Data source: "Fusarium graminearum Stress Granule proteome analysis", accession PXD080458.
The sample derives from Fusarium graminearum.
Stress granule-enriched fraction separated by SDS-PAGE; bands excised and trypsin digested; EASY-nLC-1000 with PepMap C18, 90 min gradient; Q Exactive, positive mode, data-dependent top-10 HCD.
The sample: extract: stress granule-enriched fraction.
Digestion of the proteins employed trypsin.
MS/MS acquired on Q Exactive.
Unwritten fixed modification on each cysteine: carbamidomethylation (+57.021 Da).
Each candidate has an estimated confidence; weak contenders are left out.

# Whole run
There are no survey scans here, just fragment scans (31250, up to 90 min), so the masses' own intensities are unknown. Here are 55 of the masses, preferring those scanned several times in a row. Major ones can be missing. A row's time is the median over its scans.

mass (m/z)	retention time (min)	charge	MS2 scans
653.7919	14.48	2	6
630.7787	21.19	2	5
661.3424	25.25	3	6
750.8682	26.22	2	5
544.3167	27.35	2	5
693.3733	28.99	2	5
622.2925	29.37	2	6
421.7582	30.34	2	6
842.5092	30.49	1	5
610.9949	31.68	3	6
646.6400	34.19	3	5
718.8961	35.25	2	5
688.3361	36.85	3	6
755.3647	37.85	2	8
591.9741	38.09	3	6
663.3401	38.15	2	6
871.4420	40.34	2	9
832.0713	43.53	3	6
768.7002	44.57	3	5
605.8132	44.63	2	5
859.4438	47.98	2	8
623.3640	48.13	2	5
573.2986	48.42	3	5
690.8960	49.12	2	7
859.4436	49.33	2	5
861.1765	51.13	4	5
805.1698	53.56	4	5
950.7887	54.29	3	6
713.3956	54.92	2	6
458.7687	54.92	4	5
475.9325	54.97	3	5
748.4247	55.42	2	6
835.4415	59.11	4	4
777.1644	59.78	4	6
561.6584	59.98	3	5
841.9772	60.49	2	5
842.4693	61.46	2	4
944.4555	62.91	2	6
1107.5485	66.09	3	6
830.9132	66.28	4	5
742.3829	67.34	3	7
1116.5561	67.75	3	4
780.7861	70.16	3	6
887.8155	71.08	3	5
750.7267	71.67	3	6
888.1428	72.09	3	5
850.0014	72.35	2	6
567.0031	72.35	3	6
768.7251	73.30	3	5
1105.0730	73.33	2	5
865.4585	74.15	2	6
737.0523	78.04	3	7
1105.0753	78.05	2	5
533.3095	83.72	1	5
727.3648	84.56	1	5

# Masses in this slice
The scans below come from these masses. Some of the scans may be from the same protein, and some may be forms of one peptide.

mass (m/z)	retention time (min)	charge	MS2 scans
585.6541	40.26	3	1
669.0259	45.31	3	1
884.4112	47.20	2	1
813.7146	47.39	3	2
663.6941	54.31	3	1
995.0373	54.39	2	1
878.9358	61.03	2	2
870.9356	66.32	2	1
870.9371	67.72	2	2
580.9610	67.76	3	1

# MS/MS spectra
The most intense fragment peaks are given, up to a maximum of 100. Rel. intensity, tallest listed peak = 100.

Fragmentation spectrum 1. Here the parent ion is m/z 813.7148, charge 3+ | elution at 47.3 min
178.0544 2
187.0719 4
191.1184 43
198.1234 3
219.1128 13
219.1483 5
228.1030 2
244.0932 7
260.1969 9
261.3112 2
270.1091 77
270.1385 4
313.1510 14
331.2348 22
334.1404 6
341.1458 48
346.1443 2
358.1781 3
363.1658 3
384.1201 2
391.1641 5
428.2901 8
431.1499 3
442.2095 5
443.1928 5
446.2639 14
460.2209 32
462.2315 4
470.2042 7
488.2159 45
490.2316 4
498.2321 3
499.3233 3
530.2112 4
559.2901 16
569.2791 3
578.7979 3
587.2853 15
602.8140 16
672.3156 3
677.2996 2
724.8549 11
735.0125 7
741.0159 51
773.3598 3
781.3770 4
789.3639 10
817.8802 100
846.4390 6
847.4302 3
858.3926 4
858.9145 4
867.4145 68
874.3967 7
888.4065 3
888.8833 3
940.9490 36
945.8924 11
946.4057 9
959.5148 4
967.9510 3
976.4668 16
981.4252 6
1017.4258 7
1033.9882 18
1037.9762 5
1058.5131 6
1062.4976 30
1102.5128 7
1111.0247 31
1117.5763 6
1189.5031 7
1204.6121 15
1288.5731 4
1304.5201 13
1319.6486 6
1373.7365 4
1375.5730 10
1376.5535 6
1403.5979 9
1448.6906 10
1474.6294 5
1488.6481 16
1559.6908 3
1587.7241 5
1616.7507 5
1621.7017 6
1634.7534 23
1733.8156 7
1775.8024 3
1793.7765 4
Best match: AFPGDAFVGEEDSSALREDDALK (prob. 99%)
From: 3'(2'),5'-bisphosphate nucleotidase (FUG_LOCUS425975, A0A2H3HLV9, Gibberella zeae)
Fragment ions: 260.1969 y2 +LK, 331.2348 y3 +A, 446.2639 y4 +D, 846.4390 y7 +RED, 959.5148 y8 +L, 1117.5763 y10 +SA, 559.2901 y10^2, 1204.6121 y11 +S, 602.8140 y11^2, 1319.6486 y12 +D, 1448.6906 y13 +E, 724.8549 y13^2, 789.3639 y14^2 +E, 1634.7534 y15 +G, 817.8802 y15^2, 1733.8156 y16 +V, 867.4145 y16^2, 940.9490 y17^2 +F, 976.4668 y18^2 +A, 1033.9882 y19^2 +D, 1062.4976 y20^2 +G, 1111.0247 y21^2 +P, 741.0159 y21^3, 219.1128 b2 +AF, 488.2159 b5 +PGD, 672.3156 y6-H2O, 1616.7507 y15-H2O, 858.9145 y16-NH3^2, 967.9510 y18-NH3^2, 1102.5128 y21-NH3^2, 470.2042 b5-H2O, 191.1184 a2, 460.2209 a5, 187.0719 DA internal, 244.0932 GDA internal, 270.1091 PGD internal, 334.1404 DAF internal, 341.1458 PGDA internal, 391.1641 GDAF internal, 587.2853 PGDAFV internal

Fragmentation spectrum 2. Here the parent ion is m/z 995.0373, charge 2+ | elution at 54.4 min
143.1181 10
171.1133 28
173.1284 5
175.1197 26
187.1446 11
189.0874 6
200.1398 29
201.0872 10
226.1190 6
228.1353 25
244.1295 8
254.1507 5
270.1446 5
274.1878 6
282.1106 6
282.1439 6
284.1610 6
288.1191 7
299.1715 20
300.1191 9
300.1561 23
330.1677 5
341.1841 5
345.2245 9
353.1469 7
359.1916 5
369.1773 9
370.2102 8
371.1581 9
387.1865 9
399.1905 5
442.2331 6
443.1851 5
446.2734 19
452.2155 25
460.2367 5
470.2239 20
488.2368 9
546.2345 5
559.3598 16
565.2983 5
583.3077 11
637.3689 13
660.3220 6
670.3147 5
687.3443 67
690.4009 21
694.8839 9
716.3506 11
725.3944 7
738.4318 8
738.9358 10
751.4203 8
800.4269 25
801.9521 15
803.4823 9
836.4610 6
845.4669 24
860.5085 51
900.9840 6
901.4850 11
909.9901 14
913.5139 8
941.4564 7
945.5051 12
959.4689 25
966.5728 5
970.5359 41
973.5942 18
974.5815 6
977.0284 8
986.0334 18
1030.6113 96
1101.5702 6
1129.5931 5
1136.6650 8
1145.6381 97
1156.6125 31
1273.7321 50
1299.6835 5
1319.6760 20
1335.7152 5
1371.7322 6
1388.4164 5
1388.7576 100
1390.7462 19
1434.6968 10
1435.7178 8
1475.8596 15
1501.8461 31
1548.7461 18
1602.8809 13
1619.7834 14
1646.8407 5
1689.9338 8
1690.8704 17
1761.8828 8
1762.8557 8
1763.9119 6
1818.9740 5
Best match: VAESTIDKDGLGLMLTAVR (prob. 99%)
From: 3'(2'),5'-bisphosphate nucleotidase (FUG_LOCUS425975, A0A2H3HLV9, Gibberella zeae)
Fragment ions: 175.1197 y1 +R, 274.1878 y2 +V, 345.2245 y3 +A, 446.2734 y4 +T, 559.3598 y5 +L, 690.4009 y6 +M, 803.4823 y7 +L, 860.5085 y8 +G, 973.5942 y9 +L, 1030.6113 y10 +G, 1145.6381 y11 +D, 1273.7321 y12 +K, 637.3689 y12^2, 1388.7576 y13 +D, 694.8839 y13^2, 1501.8461 y14 +I, 751.4203 y14^2, 1602.8809 y15 +T, 801.9521 y15^2, 1689.9338 y16 +S, 845.4669 y16^2, 1818.9740 y17 +E, 909.9901 y17^2, 945.5051 y18^2 +A, 171.1133 b2 +VA, 300.1561 b3 +E, 387.1865 b4 +S, 488.2368 b5 +T, 716.3506 b7 +ID, 959.4689 b9 +KD, 565.2983 b11^2 +GL, 1299.6835 b13 +GL, 1371.7322 y13-NH3, 836.4610 y16-H2O^2, 900.9840 y17-H2O^2, 901.4850 y17-NH3^2, 282.1439 b3-H2O, 369.1773 b4-H2O, 470.2239 b5-H2O, 583.3077 b6-H2O, 941.4564 b9-H2O, 143.1181 a2, 359.1916 a4, 986.0334 prec-H2O^2, 189.0874 ST internal, 201.0872 AE internal, 228.1353 GLG internal, 244.1295 DK internal, 288.1191 AES internal, 330.1677 TID internal

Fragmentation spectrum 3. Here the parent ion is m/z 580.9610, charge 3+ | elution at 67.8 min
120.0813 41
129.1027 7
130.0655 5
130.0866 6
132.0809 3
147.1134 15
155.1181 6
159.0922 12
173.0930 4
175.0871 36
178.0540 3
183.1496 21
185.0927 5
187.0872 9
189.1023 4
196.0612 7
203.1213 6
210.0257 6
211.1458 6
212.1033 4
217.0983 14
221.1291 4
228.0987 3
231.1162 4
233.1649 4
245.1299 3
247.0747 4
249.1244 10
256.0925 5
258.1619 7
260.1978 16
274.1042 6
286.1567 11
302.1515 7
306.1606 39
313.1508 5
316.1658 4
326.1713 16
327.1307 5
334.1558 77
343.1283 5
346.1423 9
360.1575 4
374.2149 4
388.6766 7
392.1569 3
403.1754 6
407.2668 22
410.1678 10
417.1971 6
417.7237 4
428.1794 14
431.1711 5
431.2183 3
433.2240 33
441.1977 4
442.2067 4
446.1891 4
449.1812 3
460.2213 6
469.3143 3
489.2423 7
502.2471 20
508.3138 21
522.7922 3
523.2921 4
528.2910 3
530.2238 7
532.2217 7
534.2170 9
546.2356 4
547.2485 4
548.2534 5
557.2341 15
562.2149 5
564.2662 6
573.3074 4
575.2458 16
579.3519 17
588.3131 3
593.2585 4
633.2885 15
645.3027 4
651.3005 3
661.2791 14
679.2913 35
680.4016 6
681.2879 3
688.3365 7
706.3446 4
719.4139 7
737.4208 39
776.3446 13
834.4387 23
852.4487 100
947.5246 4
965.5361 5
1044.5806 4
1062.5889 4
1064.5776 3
Best match: FWVMDPIDGTATFLK (prob. 99%)
From: 3'(2'),5'-bisphosphate nucleotidase (FUG_LOCUS425975, A0A2H3HLV9, Gibberella zeae)
Fragment ions: 147.1134 y1 +K, 260.1978 y2 +L, 407.2668 y3 +F, 508.3138 y4 +T, 579.3519 y5 +A, 680.4016 y6 +T, 737.4208 y7 +G, 852.4487 y8 +D, 965.5361 y9 +I, 1062.5889 y10 +P, 334.1558 b2 +FW, 433.2240 b3 +V, 564.2662 b4 +M, 679.2913 b5 +D, 776.3446 b6 +P, 129.1027 y1-H2O, 130.0866 y1-NH3, 719.4139 y7-H2O, 834.4387 y8-H2O, 417.7237 y8-H2O^2, 947.5246 y9-H2O, 1044.5806 y10-H2O, 522.7922 y10-H2O^2, 661.2791 b5-H2O, 306.1606 a2, 651.3005 a5, 173.0930 TA internal, 183.1496 PI-CO internal, 203.1213 VM-CO internal, 211.1458 PI internal, 221.1291 TF-CO internal, 231.1162 VM internal, 247.0747 MD internal, 249.1244 TF internal, 256.0925 DGT-H2O internal, 258.1619 WV-CO internal, 274.1042 DGT internal, 286.1567 WV internal, 326.1713 DPI internal, 346.1423 VMD internal, 417.1971 WVM internal, 441.1977 DPID internal, 532.2217 WVMD internal, 120.0813 imm F, 159.0922 imm W, 523.2921 y10-H2O^2 isotope

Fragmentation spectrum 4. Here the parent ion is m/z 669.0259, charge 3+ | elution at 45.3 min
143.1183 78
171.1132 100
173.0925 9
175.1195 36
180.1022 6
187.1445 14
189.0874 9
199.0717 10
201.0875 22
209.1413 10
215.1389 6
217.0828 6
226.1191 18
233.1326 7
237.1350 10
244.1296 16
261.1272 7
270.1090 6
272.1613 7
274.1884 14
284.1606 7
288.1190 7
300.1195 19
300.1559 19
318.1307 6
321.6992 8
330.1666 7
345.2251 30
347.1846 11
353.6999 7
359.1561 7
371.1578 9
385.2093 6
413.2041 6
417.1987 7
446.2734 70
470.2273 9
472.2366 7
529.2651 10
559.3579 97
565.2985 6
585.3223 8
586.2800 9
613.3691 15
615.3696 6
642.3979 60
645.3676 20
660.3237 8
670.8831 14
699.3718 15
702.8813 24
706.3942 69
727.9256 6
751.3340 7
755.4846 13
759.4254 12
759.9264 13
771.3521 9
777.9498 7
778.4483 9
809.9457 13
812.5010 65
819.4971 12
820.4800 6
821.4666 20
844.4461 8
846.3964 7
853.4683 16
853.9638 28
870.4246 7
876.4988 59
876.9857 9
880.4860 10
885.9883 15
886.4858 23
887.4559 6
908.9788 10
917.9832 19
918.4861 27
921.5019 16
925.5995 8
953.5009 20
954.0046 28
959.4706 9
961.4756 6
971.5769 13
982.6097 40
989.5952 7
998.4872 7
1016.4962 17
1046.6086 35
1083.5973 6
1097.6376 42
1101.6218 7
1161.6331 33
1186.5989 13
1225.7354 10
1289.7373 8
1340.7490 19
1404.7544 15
Relative to scan 2, this peptide measures about 16.00 Da heavier. Shared peaks include scan 2's b2, b3, b9, y1, y2, y3, y4 and y5. Moved by the same mass: scan 2's y6 to 706.3942, y8 to 876.4988, y10 to 1046.6086, y11 to 1161.6331, y12 to 1289.7373.
Best match: VAESTIDKDGLGLM[Oxidation]LTAVR (prob. 99%)
From: 3'(2'),5'-bisphosphate nucleotidase (FUG_LOCUS425975, A0A2H3HLV9, Gibberella zeae)
Fragment ions: 175.1195 y1 +R, 274.1884 y2 +V, 345.2251 y3 +A, 446.2734 y4 +T, 559.3579 y5 +L, 706.3942 y6 +M[Oxidation], 353.6999 y6^2, 876.4988 y8 +GL, 1046.6086 y10 +GL, 1161.6331 y11 +D, 1289.7373 y12 +K, 645.3676 y12^2, 1404.7544 y13 +D, 702.8813 y13^2, 759.4254 y14^2 +I, 809.9457 y15^2 +T, 853.4683 y16^2 +S, 917.9832 y17^2 +E, 953.5009 y18^2 +A, 171.1132 b2 +VA, 300.1559 b3 +E, 844.4461 b8, 959.4706 b9 +D, 1016.4962 b10 +G, 1186.5989 b12 +LG, 642.3979 y6-CH4SO, 321.6992 y6-CH4SO^2, 755.4846 y7-CH4SO, 812.5010 y8-CH4SO, 971.5769 y9-H2O, 982.6097 y10-CH4SO, 1097.6376 y11-CH4SO, 1225.7354 y12-CH4SO, 613.3691 y12-CH4SO^2, 1340.7490 y13-CH4SO, 670.8831 y13-CH4SO^2, 777.9498 y15-CH4SO^2, 821.4666 y16-CH4SO^2, 885.9883 y17-CH4SO^2, 908.9788 y17-H2O^2, 921.5019 y18-CH4SO^2, 470.2273 b5-H2O, 998.4872 b10-H2O, 143.1183 a2, 272.1613 a3, 173.0925 TA internal, 187.1445 TI-CO internal, 189.0874 ST internal, 199.0717 ES-H2O internal, 201.0875 AE internal, 215.1389 TI internal, 217.0828 ES internal, 233.1326 LM[Oxidation]-CO internal, 244.1296 DK internal, 261.1272 LM[Oxidation] internal, 270.1090 AES-H2O internal, 288.1190 AES internal, 300.1195 EST-H2O internal, 318.1307 EST internal, 330.1666 TID internal, 359.1561 DKD internal, 417.1987 STID internal, 759.9264 y14^2 isotope, 778.4483 y15-CH4SO^2 isotope, 853.9638 y16^2 isotope, 886.4858 y17-CH4SO^2 isotope, 918.4861 y17^2 isotope, 954.0046 y18^2 isotope

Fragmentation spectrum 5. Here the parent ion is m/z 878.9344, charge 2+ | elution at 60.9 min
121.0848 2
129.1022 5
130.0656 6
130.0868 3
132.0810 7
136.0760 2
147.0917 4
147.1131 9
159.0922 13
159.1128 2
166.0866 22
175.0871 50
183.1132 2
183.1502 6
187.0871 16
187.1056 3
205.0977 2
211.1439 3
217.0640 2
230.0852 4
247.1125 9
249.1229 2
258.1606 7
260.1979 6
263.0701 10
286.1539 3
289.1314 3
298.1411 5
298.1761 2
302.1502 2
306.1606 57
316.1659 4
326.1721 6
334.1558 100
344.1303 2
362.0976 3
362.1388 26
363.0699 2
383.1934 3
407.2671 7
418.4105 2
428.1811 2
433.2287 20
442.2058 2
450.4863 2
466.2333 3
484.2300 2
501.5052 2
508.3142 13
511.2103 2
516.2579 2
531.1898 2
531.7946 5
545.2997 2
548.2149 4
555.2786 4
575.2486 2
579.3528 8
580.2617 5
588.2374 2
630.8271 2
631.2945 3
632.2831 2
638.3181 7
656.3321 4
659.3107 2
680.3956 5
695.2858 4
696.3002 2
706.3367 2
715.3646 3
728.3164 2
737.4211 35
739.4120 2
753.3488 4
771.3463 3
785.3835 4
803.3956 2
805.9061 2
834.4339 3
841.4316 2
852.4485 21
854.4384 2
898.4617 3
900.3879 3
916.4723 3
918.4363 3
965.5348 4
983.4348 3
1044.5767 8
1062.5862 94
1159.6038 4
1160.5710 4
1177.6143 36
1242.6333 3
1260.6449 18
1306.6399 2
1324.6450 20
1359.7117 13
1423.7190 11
Compared with scan 3, the neutral mass is about 15.99 Da heavier. The peaks in common include that scan's y3, y4, y5, y6, y7, y8, y9 and y10. Moved by the same mass: scan 3's b4 to 580.2617, b5 to 695.2858.
Best match: FWVM[Oxidation]DPIDGTATFLK (prob. 99%)
From: 3'(2'),5'-bisphosphate nucleotidase (FUG_LOCUS425975, A0A2H3HLV9, Gibberella zeae)
Fragment ions: 147.1131 y1 +K, 260.1979 y2 +L, 407.2671 y3 +F, 508.3142 y4 +T, 579.3528 y5 +A, 680.3956 y6 +T, 737.4211 y7 +G, 852.4485 y8 +D, 965.5348 y9 +I, 1062.5862 y10 +P, 531.7946 y10^2, 1177.6143 y11 +D, 1324.6450 y12 +M[Oxidation], 1423.7190 y13 +V, 334.1558 b2 +FW, 433.2287 b3 +V, 580.2617 b4 +M[Oxidation], 695.2858 b5 +D, 129.1022 y1-H2O, 130.0868 y1-NH3, 834.4339 y8-H2O, 1044.5767 y10-H2O, 1159.6038 y11-H2O, 1260.6449 y12-CH4SO, 1306.6399 y12-H2O, 1359.7117 y13-CH4SO, 841.4316 b7-CH4SO, 306.1606 a2, 183.1502 PI-CO internal, 211.1439 PI internal, 247.1125 VM[Oxidation] internal, 249.1229 TF internal, 258.1606 WV-CO internal, 263.0701 M[Oxidation]D internal, 286.1539 WV internal, 326.1721 DPI internal, 362.1388 VM[Oxidation]D internal, 383.1934 PIDG internal, 548.2149 WVM[Oxidation]D internal, 555.2786 PIDGTA internal, 159.0922 imm W

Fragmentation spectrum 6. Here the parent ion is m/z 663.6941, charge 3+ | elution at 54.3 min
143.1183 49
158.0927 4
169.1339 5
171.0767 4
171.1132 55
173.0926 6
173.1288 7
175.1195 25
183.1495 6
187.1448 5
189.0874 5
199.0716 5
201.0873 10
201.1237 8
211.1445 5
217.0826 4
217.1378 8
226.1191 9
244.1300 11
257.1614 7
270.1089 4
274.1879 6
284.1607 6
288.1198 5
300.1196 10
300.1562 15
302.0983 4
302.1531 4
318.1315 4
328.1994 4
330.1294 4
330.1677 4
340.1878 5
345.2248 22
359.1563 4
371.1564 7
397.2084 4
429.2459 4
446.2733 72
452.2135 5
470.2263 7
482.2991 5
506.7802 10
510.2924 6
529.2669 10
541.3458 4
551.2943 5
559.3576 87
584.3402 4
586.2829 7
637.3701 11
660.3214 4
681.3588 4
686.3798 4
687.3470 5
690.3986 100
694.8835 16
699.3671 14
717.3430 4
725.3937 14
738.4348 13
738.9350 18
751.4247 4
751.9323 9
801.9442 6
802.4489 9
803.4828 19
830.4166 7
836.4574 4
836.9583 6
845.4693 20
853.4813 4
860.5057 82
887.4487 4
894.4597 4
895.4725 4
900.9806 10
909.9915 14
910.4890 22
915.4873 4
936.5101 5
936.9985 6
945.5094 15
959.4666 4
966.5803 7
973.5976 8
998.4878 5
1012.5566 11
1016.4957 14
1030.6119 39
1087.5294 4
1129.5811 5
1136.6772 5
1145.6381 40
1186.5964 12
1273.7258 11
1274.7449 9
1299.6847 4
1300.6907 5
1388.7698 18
Same neutral mass as scan 2, at another charge and at about the same time. Shared peaks include scan 2's y12^2, y13, y13^2, y14^2, y15^2, y16^2, y17^2 and y18^2.
Best match: VAESTIDKDGLGLMLTAVR (prob. 99%)
From: 3'(2'),5'-bisphosphate nucleotidase (FUG_LOCUS425975, A0A2H3HLV9, Gibberella zeae)
Fragment ions: 175.1195 y1 +R, 274.1879 y2 +V, 345.2248 y3 +A, 446.2733 y4 +T, 559.3576 y5 +L, 690.3986 y6 +M, 803.4828 y7 +L, 860.5057 y8 +G, 973.5976 y9 +L, 1030.6119 y10 +G, 1145.6381 y11 +D, 1273.7258 y12 +K, 637.3701 y12^2, 1388.7698 y13 +D, 694.8835 y13^2, 751.4247 y14^2 +I, 801.9442 y15^2 +T, 845.4693 y16^2 +S, 909.9915 y17^2 +E, 945.5094 y18^2 +A, 171.1132 b2 +VA, 300.1562 b3 +E, 959.4666 b9, 1016.4957 b10 +G, 1129.5811 b11 +L, 1186.5964 b12 +G, 1299.6847 b13 +L, 158.0927 y1-NH3, 257.1614 y2-NH3, 328.1994 y3-NH3, 429.2459 y4-NH3, 541.3458 y5-H2O, 836.4574 y16-H2O^2, 836.9583 y16-NH3^2, 900.9806 y17-H2O^2, 936.5101 y18-H2O^2, 936.9985 y18-NH3^2, 470.2263 b5-H2O, 998.4878 b10-H2O, 143.1183 a2, 171.0767 ST-H2O internal, 173.0926 TA internal, 189.0874 ST internal, 199.0716 ES-H2O internal, 201.0873 AE internal, 217.0826 ES internal, 244.1300 DK internal, 270.1089 AES-H2O internal, 288.1198 AES internal, 300.1196 EST-H2O internal, 302.1531 GLM internal, 318.1315 EST internal, 330.1677 TID internal, 359.1563 DKD internal, 802.4489 y15^2 isotope, 910.4890 y17^2 isotope, 1300.6907 b13 isotope
Apparently also in the isolation window: VDDALPLEGIIKPNPELR/3 at m/z 663.70, with 330.1294 b3, 725.3937 y6, 966.5803 y8, 1136.6772 y10

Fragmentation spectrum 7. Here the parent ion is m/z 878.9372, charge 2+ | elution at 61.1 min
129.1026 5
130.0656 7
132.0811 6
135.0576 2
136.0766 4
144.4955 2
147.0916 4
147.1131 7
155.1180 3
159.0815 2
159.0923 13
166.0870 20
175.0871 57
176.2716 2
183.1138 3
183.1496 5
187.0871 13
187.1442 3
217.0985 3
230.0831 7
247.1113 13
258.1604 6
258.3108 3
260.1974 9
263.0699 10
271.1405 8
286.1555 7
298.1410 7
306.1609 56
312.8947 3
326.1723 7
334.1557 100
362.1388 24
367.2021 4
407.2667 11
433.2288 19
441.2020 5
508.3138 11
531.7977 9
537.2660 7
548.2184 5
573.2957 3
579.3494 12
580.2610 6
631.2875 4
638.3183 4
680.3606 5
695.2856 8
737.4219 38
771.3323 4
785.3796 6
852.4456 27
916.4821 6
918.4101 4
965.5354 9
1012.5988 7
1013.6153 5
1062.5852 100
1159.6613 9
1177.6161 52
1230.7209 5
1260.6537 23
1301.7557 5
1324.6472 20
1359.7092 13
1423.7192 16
Same precursor as scan 5 and at about the same time. The peaks in common include scan 5's y7, y8, y9, y10, y10^2, y11, y12 and y13.
Best match: FWVM[Oxidation]DPIDGTATFLK (prob. 99%)
From: 3'(2'),5'-bisphosphate nucleotidase (FUG_LOCUS425975, A0A2H3HLV9, Gibberella zeae)
Fragment ions: 147.1131 y1 +K, 260.1974 y2 +L, 407.2667 y3 +F, 508.3138 y4 +T, 579.3494 y5 +A, 737.4219 y7 +GT, 852.4456 y8 +D, 965.5354 y9 +I, 1062.5852 y10 +P, 531.7977 y10^2, 1177.6161 y11 +D, 1324.6472 y12 +M[Oxidation], 1423.7192 y13 +V, 334.1557 b2 +FW, 433.2288 b3 +V, 580.2610 b4 +M[Oxidation], 695.2856 b5 +D, 129.1026 y1-H2O, 1260.6537 y12-CH4SO, 1359.7092 y13-CH4SO, 631.2875 b5-CH4SO, 306.1609 a2, 247.1113 VM[Oxidation] internal, 258.1604 WV-CO internal, 263.0699 M[Oxidation]D internal, 286.1555 WV internal, 326.1723 DPI internal, 362.1388 VM[Oxidation]D internal, 441.2020 DPID internal, 548.2184 WVM[Oxidation]D internal, 159.0923 imm W

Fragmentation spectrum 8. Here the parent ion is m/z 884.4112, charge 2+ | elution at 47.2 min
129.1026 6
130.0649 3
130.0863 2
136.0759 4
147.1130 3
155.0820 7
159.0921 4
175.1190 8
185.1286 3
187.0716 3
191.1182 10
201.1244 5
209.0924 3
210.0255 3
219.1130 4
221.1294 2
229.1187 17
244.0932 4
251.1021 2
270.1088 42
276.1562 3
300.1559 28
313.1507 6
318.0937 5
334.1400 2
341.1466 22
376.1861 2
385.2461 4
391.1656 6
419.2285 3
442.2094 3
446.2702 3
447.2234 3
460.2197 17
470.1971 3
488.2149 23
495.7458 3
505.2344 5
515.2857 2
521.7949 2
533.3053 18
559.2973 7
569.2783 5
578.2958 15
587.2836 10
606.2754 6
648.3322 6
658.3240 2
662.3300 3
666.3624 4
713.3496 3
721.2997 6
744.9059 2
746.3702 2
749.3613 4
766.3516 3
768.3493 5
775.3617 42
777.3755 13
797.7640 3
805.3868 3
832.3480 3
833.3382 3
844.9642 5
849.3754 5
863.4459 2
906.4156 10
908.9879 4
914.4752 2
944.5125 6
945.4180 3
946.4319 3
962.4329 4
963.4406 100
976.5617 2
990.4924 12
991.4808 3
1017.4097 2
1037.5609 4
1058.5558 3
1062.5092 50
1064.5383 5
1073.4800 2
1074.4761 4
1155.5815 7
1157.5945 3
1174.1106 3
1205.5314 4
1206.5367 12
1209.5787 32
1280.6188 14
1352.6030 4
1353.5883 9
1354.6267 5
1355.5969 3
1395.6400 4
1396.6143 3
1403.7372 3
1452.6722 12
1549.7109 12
Against scan 1, this peptide measures about 671.31 Da lighter. Shared peaks include that scan's b2 and b5. Moved by the same mass: scan 1's y7 to 175.1190 (y1 here), y10 to 446.2702 (y4 here), y11 to 533.3053 (y5 here), y12 to 648.3322 (y6 here), y13 to 777.3755 (y7 here).
Best match: AFPGDAFVGEEDSSALR (prob. 99%)
From: 3'(2'),5'-bisphosphate nucleotidase (FUG_LOCUS425975, A0A2H3HLV9, Gibberella zeae)
Fragment ions: 175.1190 y1 +R, 446.2702 y4 +SAL, 533.3053 y5 +S, 648.3322 y6 +D, 777.3755 y7 +E, 906.4156 y8 +E, 963.4406 y9 +G, 1062.5092 y10 +V, 1209.5787 y11 +F, 1280.6188 y12 +A, 1395.6400 y13 +D, 1452.6722 y14 +G, 1549.7109 y15 +P, 775.3617 y15^2, 219.1130 b2 +AF, 488.2149 b5 +PGD, 805.3868 b8 +AFV, 766.3516 y15-H2O^2, 191.1182 a2, 460.2197 a5, 155.0820 PG internal, 185.1286 AL internal, 187.0716 DA internal, 244.0932 GDA internal, 270.1088 PGD internal, 334.1400 DAF internal, 341.1466 PGDA internal, 587.2836 PGDAFV internal
Apparently also in the isolation window: LDALFDQLQDTNDEK/2 at m/z 882.92, with 147.1130 y1, 229.1187 b2, 276.1562 y2, 300.1559 b3, 606.2754 y5, 721.2997 y6, 1205.5314 y10, 1352.6030 y11

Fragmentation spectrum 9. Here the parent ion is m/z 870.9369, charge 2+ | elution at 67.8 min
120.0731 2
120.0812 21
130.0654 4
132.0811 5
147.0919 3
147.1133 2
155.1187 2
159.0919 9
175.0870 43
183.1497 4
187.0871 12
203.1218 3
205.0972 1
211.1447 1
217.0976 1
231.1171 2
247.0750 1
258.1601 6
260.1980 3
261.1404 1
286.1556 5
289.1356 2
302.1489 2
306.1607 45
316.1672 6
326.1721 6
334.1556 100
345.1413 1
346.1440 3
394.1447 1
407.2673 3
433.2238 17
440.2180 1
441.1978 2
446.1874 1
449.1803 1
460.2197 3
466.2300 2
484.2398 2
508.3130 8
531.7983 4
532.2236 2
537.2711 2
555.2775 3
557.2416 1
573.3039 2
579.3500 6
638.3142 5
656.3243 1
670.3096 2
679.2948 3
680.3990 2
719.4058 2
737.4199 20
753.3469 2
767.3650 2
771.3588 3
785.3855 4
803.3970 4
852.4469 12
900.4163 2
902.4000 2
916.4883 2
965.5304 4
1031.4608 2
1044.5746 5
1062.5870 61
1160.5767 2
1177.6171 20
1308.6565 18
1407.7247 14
Same neutral mass as scan 3, in a different charge state and at about the same time. Recurring here: that scan's y3, y4, y5, y6, y7, y8, y9 and y10.
Best match: FWVMDPIDGTATFLK (prob. 99%)
From: 3'(2'),5'-bisphosphate nucleotidase (FUG_LOCUS425975, A0A2H3HLV9, Gibberella zeae)
Fragment ions: 147.1133 y1 +K, 260.1980 y2 +L, 407.2673 y3 +F, 508.3130 y4 +T, 579.3500 y5 +A, 680.3990 y6 +T, 737.4199 y7 +G, 852.4469 y8 +D, 965.5304 y9 +I, 1062.5870 y10 +P, 531.7983 y10^2, 1177.6171 y11 +D, 1308.6565 y12 +M, 1407.7247 y13 +V, 334.1556 b2 +FW, 433.2238 b3 +V, 679.2948 b5 +MD, 719.4058 y7-H2O, 1044.5746 y10-H2O, 1160.5767 y11-NH3, 306.1607 a2, 183.1497 PI-CO internal, 203.1218 VM-CO internal, 211.1447 PI internal, 231.1171 VM internal, 247.0750 MD internal, 258.1601 WV-CO internal, 286.1556 WV internal, 326.1721 DPI internal, 345.1413 DGTA internal, 346.1440 VMD internal, 441.1978 DPID internal, 484.2398 PIDGT internal, 532.2236 WVMD internal, 555.2775 PIDGTA internal, 120.0812 imm F, 159.0919 imm W

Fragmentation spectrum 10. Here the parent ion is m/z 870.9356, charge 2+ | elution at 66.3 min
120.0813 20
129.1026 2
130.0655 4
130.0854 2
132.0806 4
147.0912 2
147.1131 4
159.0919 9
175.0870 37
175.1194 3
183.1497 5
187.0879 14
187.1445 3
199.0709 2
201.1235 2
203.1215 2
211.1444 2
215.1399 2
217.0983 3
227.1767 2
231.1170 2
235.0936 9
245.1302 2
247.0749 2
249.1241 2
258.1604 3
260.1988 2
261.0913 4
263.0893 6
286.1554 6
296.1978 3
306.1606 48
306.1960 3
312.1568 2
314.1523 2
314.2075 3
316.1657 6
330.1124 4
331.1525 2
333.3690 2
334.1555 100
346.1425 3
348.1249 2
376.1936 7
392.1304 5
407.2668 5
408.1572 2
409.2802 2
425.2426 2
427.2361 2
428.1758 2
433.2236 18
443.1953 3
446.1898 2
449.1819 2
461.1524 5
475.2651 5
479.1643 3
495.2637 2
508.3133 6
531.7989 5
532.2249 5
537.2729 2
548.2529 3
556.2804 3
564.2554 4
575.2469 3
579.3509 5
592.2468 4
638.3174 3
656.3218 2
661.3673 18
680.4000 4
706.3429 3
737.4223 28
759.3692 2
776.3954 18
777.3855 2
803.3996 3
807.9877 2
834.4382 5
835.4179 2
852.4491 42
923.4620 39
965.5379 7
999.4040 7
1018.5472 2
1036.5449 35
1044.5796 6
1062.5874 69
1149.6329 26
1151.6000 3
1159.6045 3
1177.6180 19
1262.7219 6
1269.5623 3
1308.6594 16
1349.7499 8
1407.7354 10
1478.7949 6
The same precursor as scan 9. Recurring here: scan 9's y7, y8, y9, y10, y10^2, y11, y12 and y13.
Best match: FWVMDPIDGTATFLK (prob. 99%)
From: 3'(2'),5'-bisphosphate nucleotidase (FUG_LOCUS425975, A0A2H3HLV9, Gibberella zeae)
Fragment ions: 147.1131 y1 +K, 260.1988 y2 +L, 407.2668 y3 +F, 508.3133 y4 +T, 579.3509 y5 +A, 680.4000 y6 +T, 737.4223 y7 +G, 852.4491 y8 +D, 965.5379 y9 +I, 1062.5874 y10 +P, 531.7989 y10^2, 1177.6180 y11 +D, 1308.6594 y12 +M, 1407.7354 y13 +V, 334.1555 b2 +FW, 433.2236 b3 +V, 564.2554 b4 +M, 129.1026 y1-H2O, 130.0854 y1-NH3, 834.4382 y8-H2O, 835.4179 y8-NH3, 1044.5796 y10-H2O, 1159.6045 y11-H2O, 306.1606 a2, 183.1497 PI-CO internal, 203.1215 VM-CO internal, 211.1444 PI internal, 231.1170 VM internal, 247.0749 MD internal, 249.1241 TF internal, 258.1604 WV-CO internal, 286.1554 WV internal, 346.1425 VMD internal, 443.1953 VMDP internal, 532.2249 WVMD internal, 120.0813 imm F, 159.0919 imm W

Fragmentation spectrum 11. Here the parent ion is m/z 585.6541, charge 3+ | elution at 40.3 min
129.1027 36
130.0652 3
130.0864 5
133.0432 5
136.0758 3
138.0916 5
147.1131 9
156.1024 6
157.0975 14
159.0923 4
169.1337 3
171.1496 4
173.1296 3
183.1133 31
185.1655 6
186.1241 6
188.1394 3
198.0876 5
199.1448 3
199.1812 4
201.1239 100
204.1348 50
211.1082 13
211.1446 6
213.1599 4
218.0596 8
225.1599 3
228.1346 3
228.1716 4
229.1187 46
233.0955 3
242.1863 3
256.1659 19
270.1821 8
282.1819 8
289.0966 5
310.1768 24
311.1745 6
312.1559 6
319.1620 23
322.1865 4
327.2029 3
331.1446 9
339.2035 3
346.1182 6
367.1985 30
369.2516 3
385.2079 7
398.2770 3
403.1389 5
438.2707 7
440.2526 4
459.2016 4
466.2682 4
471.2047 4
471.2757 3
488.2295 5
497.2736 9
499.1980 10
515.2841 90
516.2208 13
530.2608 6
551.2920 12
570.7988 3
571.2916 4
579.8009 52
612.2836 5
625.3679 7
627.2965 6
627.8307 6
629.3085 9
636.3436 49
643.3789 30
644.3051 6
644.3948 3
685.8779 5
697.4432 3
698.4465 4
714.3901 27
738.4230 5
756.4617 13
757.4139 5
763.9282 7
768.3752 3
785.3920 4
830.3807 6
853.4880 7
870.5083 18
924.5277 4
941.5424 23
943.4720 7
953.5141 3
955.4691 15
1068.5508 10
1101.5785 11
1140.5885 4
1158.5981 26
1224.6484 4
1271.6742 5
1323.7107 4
Best match: EVVGVLGCANLKPVDGK (prob. 99%)
From: 3'(2'),5'-bisphosphate nucleotidase (FUG_LOCUS425975, A0A2H3HLV9, Gibberella zeae)
Fragment ions: 147.1131 y1 +K, 204.1348 y2 +G, 319.1620 y3 +D, 515.2841 y5 +PV, 643.3789 y6 +K, 756.4617 y7 +L, 870.5083 y8 +N, 941.5424 y9 +A, 471.2757 y9^2, 1101.5785 y10 +C, 551.2920 y10^2, 1158.5981 y11 +G, 579.8009 y11^2, 1271.6742 y12 +L, 636.3436 y12^2, 685.8779 y13^2 +V, 714.3901 y14^2 +G, 763.9282 y15^2 +V, 229.1187 b2 +EV, 385.2079 b4 +VG, 129.1027 y1-H2O, 130.0864 y1-NH3, 186.1241 y2-H2O, 497.2736 y5-H2O, 625.3679 y6-H2O, 853.4880 y8-NH3, 1140.5885 y11-H2O, 570.7988 y11-H2O^2, 571.2916 y11-NH3^2, 627.8307 y12-NH3^2, 211.1082 b2-H2O, 310.1768 b3-H2O, 367.1985 b4-H2O, 466.2682 b5-H2O, 201.1239 a2, 157.0975 VG internal, 171.1496 VV-CO internal, 185.1655 VL-CO internal, 199.1448 VV internal, 213.1599 VL internal, 218.0596 GC internal, 228.1346 NL internal, 242.1863 LK internal, 256.1659 VVG internal, 270.1821 GVL internal, 289.0966 GCA internal, 312.1559 PVD internal, 327.2029 GVLG internal, 331.1446 LGC internal, 346.1182 CAN internal, 369.2516 VGVL internal, 403.1389 GCAN internal, 440.2526 KPVD internal, 459.2016 CANL internal, 133.0432 imm C(cam)

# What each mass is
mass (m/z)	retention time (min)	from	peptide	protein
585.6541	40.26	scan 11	EVVGVLGCANLKPVDGK	3'(2'),5'-bisphosphate nucleotidase (A0A2H3HLV9)
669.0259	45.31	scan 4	VAESTIDKDGLGLM[Oxidation]LTAVR	3'(2'),5'-bisphosphate nucleotidase (A0A2H3HLV9)
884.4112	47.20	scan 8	AFPGDAFVGEEDSSALR	3'(2'),5'-bisphosphate nucleotidase (A0A2H3HLV9)
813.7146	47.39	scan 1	AFPGDAFVGEEDSSALREDDALK	3'(2'),5'-bisphosphate nucleotidase (A0A2H3HLV9)
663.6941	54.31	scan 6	VAESTIDKDGLGLMLTAVR	3'(2'),5'-bisphosphate nucleotidase (A0A2H3HLV9)
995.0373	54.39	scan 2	VAESTIDKDGLGLMLTAVR	3'(2'),5'-bisphosphate nucleotidase (A0A2H3HLV9)
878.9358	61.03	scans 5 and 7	FWVM[Oxidation]DPIDGTATFLK	3'(2'),5'-bisphosphate nucleotidase (A0A2H3HLV9)
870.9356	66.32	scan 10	FWVMDPIDGTATFLK	3'(2'),5'-bisphosphate nucleotidase (A0A2H3HLV9)
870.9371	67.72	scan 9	FWVMDPIDGTATFLK	3'(2'),5'-bisphosphate nucleotidase (A0A2H3HLV9)
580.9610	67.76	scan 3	FWVMDPIDGTATFLK	3'(2'),5'-bisphosphate nucleotidase (A0A2H3HLV9)

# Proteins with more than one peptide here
- Scans 1, 2, 3, 4, 5, 6, 7, 8, 9, 10 and 11: 5 peptides of 3'(2'),5'-bisphosphate nucleotidase (FUG_LOCUS425975, A0A2H3HLV9, Gibberella zeae). These scans cover residues 58-80, 128-142 and 158-193 of its 352 residues.